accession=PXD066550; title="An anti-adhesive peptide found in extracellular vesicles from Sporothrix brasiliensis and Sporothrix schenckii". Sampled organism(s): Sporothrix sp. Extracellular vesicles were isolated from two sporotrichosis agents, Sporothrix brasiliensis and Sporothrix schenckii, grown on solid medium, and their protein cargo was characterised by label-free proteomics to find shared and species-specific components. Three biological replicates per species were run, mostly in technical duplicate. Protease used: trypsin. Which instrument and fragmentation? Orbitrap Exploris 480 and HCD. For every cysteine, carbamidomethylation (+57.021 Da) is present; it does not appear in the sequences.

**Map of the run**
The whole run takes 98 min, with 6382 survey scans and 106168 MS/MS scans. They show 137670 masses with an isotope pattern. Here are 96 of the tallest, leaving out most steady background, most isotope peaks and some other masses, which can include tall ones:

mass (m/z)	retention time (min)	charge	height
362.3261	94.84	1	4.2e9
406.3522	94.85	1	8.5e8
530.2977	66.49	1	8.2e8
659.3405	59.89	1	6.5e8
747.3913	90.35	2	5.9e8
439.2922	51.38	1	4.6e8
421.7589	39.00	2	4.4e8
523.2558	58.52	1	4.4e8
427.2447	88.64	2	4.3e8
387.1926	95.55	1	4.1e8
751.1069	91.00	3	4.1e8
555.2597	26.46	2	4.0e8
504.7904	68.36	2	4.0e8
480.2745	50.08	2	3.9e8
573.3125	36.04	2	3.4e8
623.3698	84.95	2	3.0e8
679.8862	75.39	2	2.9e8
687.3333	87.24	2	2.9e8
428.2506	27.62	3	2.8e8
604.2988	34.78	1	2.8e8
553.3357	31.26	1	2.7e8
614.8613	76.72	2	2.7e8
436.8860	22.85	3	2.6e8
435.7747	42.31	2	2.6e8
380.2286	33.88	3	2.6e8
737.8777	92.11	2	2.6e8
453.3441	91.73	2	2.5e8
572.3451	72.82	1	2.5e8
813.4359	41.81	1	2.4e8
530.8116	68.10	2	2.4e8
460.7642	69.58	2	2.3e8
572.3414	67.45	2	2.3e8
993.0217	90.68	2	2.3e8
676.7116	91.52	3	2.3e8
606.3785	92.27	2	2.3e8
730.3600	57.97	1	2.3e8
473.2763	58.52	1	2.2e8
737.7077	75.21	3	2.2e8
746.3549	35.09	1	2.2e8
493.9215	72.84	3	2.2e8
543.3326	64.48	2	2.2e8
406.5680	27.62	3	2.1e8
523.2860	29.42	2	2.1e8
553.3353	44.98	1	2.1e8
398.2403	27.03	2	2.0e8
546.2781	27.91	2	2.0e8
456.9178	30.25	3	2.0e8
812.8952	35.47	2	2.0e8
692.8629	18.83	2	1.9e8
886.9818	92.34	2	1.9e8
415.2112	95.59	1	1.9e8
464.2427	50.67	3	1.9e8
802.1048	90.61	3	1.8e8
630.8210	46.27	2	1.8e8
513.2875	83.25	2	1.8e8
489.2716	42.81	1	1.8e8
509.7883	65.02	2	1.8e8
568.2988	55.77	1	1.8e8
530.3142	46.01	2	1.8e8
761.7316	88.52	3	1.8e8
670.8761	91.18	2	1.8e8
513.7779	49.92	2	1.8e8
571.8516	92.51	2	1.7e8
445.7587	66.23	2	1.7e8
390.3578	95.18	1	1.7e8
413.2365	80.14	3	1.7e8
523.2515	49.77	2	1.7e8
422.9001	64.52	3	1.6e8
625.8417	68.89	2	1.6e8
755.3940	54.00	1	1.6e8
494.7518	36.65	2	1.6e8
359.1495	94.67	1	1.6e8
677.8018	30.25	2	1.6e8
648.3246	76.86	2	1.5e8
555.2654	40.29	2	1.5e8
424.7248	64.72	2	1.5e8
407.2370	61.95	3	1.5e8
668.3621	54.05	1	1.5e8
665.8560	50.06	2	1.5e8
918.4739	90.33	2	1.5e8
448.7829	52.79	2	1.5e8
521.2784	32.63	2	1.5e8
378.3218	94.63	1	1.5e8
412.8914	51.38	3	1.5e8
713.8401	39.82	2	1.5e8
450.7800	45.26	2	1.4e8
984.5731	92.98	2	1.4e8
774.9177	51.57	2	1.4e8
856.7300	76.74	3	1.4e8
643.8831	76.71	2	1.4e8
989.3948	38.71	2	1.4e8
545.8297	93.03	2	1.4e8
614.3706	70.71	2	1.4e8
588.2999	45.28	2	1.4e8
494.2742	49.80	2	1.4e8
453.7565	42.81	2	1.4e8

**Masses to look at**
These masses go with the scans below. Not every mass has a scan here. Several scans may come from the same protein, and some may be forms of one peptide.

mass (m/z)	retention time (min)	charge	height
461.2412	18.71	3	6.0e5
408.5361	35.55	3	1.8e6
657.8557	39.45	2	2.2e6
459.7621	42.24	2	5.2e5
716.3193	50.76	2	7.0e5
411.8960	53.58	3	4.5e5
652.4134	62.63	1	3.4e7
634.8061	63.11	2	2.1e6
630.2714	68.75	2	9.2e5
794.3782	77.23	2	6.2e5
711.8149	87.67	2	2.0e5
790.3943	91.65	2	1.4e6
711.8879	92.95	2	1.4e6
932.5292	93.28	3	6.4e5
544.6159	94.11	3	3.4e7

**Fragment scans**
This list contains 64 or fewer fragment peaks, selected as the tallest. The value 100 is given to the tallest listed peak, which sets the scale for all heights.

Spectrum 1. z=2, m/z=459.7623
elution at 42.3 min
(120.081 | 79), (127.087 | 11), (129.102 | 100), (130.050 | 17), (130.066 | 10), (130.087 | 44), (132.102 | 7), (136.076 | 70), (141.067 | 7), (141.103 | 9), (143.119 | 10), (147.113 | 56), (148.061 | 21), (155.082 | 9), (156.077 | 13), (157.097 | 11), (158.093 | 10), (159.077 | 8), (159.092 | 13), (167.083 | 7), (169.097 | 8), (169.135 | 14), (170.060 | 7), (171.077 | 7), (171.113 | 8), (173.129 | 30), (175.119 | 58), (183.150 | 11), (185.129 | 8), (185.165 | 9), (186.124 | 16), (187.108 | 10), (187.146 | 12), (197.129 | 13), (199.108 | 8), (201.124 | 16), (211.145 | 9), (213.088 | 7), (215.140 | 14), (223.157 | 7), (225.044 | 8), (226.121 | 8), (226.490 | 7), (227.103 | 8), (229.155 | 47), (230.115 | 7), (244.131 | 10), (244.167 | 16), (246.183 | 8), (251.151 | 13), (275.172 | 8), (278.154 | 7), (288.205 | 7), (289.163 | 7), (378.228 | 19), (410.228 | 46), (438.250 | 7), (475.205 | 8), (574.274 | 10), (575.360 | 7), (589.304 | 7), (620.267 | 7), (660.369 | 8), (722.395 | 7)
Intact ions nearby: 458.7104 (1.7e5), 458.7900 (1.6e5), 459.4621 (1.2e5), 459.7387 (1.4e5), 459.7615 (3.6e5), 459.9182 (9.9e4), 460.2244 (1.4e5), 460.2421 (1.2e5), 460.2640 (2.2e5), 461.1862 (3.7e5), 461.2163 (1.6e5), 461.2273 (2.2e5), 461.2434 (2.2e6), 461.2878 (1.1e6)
Leading candidate: VPM[+15.9949]MVVVK (confidence 0.95)
Ion assignments: y1 147.113, y2 246.183, y5 575.360, y6 722.395, y7²⁺ 410.228, b2 197.129, b4 475.205, b5 574.274, y1-H2O 129.102, y1-NH3 130.087, y2-NH3 229.155, y7-CH4SO²⁺ 378.228, a2 169.135

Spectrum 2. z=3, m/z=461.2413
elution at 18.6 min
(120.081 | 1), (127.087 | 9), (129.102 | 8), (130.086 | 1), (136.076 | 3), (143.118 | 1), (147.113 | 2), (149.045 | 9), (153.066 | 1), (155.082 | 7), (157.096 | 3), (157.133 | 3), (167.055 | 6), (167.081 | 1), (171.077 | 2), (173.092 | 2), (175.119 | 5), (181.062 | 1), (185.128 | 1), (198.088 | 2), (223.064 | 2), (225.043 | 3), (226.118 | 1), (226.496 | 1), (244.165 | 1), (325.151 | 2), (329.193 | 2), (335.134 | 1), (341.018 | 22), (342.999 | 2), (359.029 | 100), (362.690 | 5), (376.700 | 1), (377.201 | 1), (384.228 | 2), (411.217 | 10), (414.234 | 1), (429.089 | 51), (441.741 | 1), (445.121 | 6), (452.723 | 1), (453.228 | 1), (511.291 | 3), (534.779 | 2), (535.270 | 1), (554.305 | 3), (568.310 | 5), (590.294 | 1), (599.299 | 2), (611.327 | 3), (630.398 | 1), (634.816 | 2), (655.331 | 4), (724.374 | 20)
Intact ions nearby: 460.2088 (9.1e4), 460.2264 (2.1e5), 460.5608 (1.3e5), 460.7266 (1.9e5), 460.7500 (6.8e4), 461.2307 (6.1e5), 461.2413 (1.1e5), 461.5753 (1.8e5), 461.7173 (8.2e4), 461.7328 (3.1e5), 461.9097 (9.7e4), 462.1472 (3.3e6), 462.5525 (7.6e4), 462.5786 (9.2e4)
Leading candidate: LAEADDHEVVKR (confidence 0.90)
Ion assignments: y1 175.119, y5 630.398, y6²⁺ 384.228, y7²⁺ 441.741, y9²⁺ 534.779, y10²⁺ 599.299, y11²⁺ 634.816, b2 185.128, y10-H2O²⁺ 590.294, a2 157.133

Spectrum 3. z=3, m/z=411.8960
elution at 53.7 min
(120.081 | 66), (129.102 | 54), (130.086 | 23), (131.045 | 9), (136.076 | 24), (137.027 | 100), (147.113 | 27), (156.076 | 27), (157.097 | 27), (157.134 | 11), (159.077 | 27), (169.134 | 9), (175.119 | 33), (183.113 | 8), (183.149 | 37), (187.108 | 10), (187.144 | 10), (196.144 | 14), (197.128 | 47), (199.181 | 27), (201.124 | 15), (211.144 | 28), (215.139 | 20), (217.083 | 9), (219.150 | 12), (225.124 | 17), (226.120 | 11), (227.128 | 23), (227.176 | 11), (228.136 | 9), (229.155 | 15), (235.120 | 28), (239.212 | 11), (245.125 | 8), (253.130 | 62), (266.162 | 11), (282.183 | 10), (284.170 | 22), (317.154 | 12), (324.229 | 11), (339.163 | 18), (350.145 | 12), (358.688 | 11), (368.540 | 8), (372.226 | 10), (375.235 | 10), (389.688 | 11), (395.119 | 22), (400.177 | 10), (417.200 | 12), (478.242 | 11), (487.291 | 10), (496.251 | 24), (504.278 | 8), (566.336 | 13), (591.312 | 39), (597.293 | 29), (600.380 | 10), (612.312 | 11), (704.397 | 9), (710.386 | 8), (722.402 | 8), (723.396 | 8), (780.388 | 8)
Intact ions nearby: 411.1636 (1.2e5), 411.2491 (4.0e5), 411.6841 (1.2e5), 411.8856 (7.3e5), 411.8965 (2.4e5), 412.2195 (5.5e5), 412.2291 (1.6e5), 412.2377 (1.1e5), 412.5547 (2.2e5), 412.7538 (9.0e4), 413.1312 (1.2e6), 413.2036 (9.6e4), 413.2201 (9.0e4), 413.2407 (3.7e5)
Leading candidate: [+43.0058]-HVHLISELSR (confidence 0.25)
Ion assignments: y1 175.119, y3 375.235, y4 504.278, y5 591.312, y6 704.397, b3 417.200, y2-NH3 245.125

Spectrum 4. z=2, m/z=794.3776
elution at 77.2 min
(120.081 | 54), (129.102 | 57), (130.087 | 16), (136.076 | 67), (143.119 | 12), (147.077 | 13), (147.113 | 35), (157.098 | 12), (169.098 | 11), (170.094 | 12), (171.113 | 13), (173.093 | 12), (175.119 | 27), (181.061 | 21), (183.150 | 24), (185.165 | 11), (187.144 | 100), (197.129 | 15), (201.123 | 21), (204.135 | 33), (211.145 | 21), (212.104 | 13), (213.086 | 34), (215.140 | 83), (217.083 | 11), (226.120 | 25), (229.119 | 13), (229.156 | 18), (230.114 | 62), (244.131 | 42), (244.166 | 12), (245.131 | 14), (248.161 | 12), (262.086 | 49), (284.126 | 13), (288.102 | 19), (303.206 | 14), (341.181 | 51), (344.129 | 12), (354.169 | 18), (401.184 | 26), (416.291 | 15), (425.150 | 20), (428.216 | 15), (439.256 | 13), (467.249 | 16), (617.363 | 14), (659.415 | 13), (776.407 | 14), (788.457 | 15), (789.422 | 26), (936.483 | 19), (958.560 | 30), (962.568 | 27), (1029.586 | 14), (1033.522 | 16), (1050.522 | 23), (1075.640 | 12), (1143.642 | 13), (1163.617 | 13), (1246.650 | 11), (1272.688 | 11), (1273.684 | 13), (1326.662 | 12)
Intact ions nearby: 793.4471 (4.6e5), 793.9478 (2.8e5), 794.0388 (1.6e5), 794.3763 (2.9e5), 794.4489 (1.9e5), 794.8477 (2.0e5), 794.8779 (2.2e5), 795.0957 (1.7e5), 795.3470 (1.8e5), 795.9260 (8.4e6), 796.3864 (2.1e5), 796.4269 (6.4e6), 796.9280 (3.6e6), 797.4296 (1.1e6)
Leading candidate: NM[+15.9949]YLNFGDLGSNVK (confidence 0.99)
Ion assignments: y1 147.113, y6 617.363, y9 936.483, y10 1050.522, y11 1163.617, y12 1326.662, b2 262.086, b3 425.150, y1-H2O 129.102, y1-NH3 130.087, y2-NH3 229.156, imm(F) 120.081, imm(Y) 136.076
Likely also present: TIVENAGLEGSVIVGK, charge 2, m/z 793.44; its peaks: y2 204.135, b2 215.140, y3 303.206, y8 788.457, y10 958.560, y12 1143.642, y13 1272.688

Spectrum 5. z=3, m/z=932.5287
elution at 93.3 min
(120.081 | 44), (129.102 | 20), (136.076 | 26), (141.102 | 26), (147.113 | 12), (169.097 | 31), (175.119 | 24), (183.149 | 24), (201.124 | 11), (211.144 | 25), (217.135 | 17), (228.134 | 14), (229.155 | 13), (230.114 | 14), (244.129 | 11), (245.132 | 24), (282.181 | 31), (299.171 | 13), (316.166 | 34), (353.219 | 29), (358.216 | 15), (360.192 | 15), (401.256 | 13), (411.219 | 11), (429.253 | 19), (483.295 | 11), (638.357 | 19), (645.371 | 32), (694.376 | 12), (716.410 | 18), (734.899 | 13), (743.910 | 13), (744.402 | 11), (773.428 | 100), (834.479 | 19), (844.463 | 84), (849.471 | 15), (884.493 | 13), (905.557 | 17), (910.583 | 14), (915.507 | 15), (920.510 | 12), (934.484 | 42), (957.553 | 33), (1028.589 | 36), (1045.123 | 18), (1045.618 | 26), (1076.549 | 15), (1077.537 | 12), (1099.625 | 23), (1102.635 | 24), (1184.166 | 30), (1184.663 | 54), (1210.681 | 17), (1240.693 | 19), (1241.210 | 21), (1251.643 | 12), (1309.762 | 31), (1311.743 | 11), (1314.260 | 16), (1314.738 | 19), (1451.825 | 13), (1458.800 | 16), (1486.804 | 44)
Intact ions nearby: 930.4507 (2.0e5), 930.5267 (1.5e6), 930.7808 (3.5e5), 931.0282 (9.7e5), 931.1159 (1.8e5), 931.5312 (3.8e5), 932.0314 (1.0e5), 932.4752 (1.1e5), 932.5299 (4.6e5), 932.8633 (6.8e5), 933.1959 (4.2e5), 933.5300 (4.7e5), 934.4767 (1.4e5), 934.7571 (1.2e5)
Leading candidate: APFLYDAGARPLTLPIAAIAGAGTVVNR (confidence 0.99)
Ion assignments: y1 175.119, y6 645.371, y7 716.410, y8 773.428, y9 844.463, y10 957.553, y11 1028.589, y12 1099.625, y14 1309.762, y22²⁺ 1045.123, y23²⁺ 1102.635, y24²⁺ 1184.166, y25²⁺ 1240.693, y26²⁺ 1314.260, b2 169.097, b3 316.166, b4 429.253, b14 1486.804, b14²⁺ 743.910, b17²⁺ 884.493, b14-H2O²⁺ 734.899, a2 141.102, a4 401.256, int. PL-CO 183.149, int. TV 201.124, int. PL 211.144, int. AGT 230.114, int. PIA 282.181, int. PIAA 353.219, int. PFL 358.216, imm(F) 120.081, imm(Y) 136.076, y22²⁺ 13C 1045.618, y24²⁺ 13C 1184.663

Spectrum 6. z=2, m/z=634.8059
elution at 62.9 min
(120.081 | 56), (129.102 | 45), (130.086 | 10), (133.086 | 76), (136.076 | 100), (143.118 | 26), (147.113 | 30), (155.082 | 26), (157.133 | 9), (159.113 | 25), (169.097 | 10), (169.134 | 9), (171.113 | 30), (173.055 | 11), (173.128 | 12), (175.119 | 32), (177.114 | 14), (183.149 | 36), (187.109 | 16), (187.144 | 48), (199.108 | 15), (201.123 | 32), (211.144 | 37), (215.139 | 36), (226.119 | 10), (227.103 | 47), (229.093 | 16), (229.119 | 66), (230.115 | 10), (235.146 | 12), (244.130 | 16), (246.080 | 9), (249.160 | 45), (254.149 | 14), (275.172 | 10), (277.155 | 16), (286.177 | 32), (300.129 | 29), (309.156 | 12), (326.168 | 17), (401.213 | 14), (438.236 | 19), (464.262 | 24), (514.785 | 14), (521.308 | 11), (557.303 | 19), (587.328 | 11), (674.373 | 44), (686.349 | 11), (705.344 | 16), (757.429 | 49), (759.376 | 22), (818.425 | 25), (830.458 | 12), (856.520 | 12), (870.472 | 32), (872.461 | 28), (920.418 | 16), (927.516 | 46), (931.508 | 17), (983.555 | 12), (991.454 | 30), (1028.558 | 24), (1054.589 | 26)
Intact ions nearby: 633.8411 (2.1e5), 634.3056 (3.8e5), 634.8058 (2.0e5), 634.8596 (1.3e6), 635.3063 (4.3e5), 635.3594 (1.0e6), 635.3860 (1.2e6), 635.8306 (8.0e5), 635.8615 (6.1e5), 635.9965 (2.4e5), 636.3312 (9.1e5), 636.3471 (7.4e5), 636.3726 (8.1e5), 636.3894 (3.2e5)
Leading candidate: IYAGFYDYGAK at M+1 (confidence 0.80)
Ion assignments: y1 147.113, y3 275.172, y4 438.236, y8 920.418, y9 991.454, b2 277.155, y1-H2O 129.102, y1-NH3 130.086, y2-NH3 201.123, a2 249.160, imm(F) 120.081, imm(Y) 136.076

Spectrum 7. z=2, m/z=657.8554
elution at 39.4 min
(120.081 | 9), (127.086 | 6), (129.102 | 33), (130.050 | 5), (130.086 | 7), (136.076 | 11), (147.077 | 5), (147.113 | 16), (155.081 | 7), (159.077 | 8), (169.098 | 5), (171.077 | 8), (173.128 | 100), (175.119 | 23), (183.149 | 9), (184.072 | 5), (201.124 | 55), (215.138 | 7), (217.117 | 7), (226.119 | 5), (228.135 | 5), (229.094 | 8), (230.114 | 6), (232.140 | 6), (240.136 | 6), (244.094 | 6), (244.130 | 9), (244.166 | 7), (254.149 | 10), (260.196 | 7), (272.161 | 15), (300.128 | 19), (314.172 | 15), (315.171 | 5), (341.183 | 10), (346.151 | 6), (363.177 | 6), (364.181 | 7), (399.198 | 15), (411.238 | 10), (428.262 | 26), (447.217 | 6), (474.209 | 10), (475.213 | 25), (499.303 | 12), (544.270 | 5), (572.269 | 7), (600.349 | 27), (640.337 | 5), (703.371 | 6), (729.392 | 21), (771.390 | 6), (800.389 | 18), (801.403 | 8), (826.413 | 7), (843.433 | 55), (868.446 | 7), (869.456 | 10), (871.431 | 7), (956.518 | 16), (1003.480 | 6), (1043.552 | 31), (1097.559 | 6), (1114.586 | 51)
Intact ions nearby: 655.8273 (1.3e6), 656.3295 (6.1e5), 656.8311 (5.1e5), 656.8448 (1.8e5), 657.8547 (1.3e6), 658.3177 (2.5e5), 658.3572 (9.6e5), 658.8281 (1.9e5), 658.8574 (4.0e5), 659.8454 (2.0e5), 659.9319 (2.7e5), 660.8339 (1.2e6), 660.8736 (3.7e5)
Leading candidate: TVASLNETVPGAR (confidence 0.99)
Ion assignments: y1 175.119, y5 499.303, y6 600.349, y7 729.392, y8 843.433, y9 956.518, y10 1043.552, y11 1114.586, b2 201.124, b3 272.161, y8-NH3 826.413, y11-NH3 1097.559, b3-H2O 254.149, b4-H2O 341.183, a2 173.128, a3 244.166, int. PG-CO 127.086, int. PG 155.081, int. AS 159.077, int. PGA 226.119, int. LN 228.135, int. NE 244.094

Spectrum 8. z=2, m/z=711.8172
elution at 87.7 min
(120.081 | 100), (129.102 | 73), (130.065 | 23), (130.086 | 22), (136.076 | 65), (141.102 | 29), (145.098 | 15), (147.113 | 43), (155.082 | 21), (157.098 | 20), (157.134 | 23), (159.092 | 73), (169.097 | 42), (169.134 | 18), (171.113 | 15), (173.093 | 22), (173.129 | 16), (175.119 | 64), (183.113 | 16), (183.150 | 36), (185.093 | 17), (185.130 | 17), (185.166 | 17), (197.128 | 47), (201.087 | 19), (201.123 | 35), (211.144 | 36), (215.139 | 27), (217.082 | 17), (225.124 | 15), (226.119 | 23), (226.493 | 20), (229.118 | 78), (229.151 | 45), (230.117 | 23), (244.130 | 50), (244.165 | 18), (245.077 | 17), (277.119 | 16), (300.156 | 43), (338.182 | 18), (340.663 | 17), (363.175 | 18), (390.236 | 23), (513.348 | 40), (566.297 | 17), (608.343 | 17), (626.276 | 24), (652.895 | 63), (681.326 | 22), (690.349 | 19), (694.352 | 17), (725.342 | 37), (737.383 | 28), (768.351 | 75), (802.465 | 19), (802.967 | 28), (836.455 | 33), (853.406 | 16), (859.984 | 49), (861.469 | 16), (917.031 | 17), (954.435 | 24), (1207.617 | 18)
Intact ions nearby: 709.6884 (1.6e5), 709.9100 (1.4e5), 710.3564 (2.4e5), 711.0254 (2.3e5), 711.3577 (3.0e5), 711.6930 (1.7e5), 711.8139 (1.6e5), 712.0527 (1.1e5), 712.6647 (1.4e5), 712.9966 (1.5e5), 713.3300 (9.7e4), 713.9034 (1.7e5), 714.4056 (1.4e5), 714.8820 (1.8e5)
Leading candidate: [-17.0265]-QIEDWSDDIYR (confidence 0.99)
Ion assignments: y1 175.119, y2 338.182, y4 566.297, y5 681.326, y6 768.351, y7 954.435, b2 225.124, a2 197.128, imm(Y) 136.076, imm(W) 159.092
Likely also present: VHGM[+15.9949]ANVQAEELVEFASGVK, charge 3, m/z 711.02; its peaks: y1 147.113, y4 390.236, y6 608.343, b6 626.276, b7 725.342, y7 737.383, y8 836.455, b8 853.406, y11 1207.617

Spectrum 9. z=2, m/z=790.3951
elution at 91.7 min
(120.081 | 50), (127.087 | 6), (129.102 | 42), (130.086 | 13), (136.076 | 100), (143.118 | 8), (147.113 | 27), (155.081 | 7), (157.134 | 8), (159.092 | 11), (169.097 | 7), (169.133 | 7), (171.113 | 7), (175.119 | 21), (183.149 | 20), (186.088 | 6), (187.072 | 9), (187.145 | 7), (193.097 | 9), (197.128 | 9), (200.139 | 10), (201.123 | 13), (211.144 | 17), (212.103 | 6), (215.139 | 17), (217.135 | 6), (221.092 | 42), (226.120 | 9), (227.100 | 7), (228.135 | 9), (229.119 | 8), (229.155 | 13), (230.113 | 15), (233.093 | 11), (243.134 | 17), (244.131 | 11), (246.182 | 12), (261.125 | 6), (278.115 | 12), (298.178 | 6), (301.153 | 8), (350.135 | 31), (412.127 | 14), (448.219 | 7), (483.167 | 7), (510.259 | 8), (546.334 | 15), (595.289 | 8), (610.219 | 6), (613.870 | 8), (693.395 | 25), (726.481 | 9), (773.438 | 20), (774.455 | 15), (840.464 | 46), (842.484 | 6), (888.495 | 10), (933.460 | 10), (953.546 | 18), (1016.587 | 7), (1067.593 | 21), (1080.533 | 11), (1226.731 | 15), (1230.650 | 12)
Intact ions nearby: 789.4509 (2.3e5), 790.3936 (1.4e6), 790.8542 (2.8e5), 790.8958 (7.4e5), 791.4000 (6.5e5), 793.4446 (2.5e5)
Leading candidate: YGEYNLFFSNVVK (confidence 0.99)
Ion assignments: y1 147.113, y2 246.182, y6 693.395, y7 840.464, y8 953.546, y9 1067.593, y10 1230.650, b2 221.092, b3 350.135, y1-H2O 129.102, y1-NH3 130.086, y2-NH3 229.155, b5-NH3 610.219, a2 193.097, int. GE 187.072, int. NL-CO 200.139, int. NL 228.135, int. YN 278.115, int. SNV 301.153, int. FSNV 448.219, imm(F) 120.081, imm(Y) 136.076

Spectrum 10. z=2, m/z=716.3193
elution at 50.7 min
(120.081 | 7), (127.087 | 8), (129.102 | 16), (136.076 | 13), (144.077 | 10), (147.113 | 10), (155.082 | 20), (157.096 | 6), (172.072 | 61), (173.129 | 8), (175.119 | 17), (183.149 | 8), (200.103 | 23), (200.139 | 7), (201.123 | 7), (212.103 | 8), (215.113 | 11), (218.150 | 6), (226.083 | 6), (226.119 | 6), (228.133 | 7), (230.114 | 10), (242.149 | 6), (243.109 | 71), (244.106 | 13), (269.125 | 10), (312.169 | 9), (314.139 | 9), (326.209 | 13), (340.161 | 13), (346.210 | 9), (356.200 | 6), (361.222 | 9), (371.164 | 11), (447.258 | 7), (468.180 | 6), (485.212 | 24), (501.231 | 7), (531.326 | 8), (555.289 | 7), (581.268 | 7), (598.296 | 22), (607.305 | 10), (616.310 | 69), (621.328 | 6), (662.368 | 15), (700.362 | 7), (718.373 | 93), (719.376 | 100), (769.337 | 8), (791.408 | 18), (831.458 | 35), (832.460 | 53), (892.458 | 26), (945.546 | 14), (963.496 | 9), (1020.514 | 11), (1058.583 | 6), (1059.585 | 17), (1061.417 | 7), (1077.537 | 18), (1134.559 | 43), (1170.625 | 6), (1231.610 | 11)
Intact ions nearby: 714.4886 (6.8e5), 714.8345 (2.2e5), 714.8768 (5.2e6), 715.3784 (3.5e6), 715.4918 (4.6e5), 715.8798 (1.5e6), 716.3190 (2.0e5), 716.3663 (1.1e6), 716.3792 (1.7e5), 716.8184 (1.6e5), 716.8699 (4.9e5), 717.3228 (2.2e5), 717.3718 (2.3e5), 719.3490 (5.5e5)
Leading candidate: AGIEYEGEFDSSK (confidence 0.90)
Ion assignments: y1 147.113, y7 769.337, b3 242.149, y1-H2O 129.102, imm(F) 120.081, imm(Y) 136.076
Likely also present: LSPGGGATEMAVSVR, charge 2, m/z 716.37; its peaks: y1 175.119, b2 201.123, y3 361.222, y5 531.326, y6 662.368, y7 791.408, y8 892.458, y9 963.496, y10 1020.514, y11 1077.537, y12 1134.559, y13 1231.610

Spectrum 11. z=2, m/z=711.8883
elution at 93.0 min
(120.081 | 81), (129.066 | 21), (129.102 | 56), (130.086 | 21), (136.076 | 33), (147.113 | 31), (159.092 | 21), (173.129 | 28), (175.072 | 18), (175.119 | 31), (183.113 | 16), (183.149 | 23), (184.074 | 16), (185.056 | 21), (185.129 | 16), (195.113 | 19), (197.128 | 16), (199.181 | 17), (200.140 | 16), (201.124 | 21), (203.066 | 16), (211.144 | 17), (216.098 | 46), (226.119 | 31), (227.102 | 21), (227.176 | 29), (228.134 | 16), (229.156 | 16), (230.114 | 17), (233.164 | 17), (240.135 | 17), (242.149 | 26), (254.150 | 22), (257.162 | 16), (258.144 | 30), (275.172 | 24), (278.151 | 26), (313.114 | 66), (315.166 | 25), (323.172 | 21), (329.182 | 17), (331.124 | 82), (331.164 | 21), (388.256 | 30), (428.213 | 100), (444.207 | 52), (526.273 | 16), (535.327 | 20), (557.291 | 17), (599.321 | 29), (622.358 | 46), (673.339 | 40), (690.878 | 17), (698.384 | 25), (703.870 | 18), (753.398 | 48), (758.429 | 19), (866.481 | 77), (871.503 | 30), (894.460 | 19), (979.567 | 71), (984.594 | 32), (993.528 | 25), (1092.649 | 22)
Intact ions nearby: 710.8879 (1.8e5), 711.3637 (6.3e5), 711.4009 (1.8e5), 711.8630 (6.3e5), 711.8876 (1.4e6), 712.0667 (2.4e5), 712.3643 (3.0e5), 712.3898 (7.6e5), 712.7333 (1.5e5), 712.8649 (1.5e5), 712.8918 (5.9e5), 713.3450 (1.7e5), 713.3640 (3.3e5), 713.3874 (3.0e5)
Leading candidate: DSQIILMSFLQK (confidence 0.99)
Ion assignments: y1 147.113, y2 275.172, y3 388.256, y4 535.327, y5 622.358, y6 753.398, y7 866.481, y8 979.567, y9 1092.649, b2 203.066, b3 331.124, b4 444.207, b5 557.291, y1-H2O 129.102, y1-NH3 130.086, y2-H2O 257.162, y2-NH3 258.144, b2-H2O 185.056, b3-H2O 313.114, a2 175.072, int. II-CO 199.181, int. SQ 216.098, int. II 227.176, int. QI 242.149, int. SQI 329.182, imm(F) 120.081

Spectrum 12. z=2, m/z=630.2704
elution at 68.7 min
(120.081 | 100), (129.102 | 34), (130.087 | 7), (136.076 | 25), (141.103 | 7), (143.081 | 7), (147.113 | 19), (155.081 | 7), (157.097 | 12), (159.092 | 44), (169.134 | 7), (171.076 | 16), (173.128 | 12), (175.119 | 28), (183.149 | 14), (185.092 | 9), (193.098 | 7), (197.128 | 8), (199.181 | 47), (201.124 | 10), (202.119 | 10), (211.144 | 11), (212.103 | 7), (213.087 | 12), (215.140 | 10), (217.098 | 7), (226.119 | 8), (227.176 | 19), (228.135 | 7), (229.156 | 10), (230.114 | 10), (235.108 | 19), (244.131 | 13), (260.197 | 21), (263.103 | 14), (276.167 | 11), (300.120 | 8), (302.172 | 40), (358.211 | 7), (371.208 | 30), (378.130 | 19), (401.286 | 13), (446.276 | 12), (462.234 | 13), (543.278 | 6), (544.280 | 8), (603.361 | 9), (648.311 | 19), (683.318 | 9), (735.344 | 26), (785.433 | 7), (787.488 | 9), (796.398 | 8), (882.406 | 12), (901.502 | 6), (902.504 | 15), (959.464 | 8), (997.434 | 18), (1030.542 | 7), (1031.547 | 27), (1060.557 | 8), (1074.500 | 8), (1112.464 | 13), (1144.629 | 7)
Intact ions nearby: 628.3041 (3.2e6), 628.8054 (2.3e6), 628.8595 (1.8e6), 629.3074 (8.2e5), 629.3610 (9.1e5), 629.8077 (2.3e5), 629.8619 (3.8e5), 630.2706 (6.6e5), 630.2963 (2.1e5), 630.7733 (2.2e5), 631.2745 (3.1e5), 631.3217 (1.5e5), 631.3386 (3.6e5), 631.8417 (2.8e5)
Leading candidate: unknown

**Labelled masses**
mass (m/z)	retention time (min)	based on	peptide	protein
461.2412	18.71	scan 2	LAEADDHEVVKR	a variant or close relative of VPS45
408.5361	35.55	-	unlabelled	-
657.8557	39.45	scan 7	TVASLNETVPGAR	a variant or close relative of VPS45
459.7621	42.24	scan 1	VPM[+15.9949]MVVVK	chitin synthase (A0ABP0ASA0)
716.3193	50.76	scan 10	AGIEYEGEFDSSK	chitin synthase (A0ABP0ASA0)
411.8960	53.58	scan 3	[+43.0058]-HVHLISELSR (only a guess)	VPS45, if the peptide is right
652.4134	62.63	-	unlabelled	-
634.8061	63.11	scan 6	IYAGFYDYGAK at M+1 (uncertain)	chitin synthase (A0ABP0ASA0), if the peptide is right
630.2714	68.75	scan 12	unlabelled	-
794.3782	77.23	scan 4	NM[+15.9949]YLNFGDLGSNVK	VPS45
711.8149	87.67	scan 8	[-17.0265]-QIEDWSDDIYR	chitin synthase (A0ABP0ASA0)
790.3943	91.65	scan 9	YGEYNLFFSNVVK	VPS45
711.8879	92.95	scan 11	DSQIILMSFLQK	chitin synthase (A0ABP0ASA0)
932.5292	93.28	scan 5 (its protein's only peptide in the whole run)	APFLYDAGARPLTLPIAAIAGAGTVVNR	NAD-dependent epimerase/dehydratase domain-containing protein (A0ABP0CS02) (rests on one peptide)
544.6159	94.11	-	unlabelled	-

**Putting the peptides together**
- Scans 1, 8, 10 and 11: 4 peptides of chitin synthase (CHS3_1, A0ABP0ASA0, Sporothrix eucalyptigena). These scans cover residues 547-557, 791-798, 817-828 and 1157-1169 of its 1222 residues. Scan 6 may belong here too.
- Scans 2, 4, 7 and 9: 4 peptides of Vacuolar protein sorting-associated protein 45 (VPS45, A0ABP0DLF7, Sporothrix epigloea) or of its close relatives. Scan 3 may belong here too.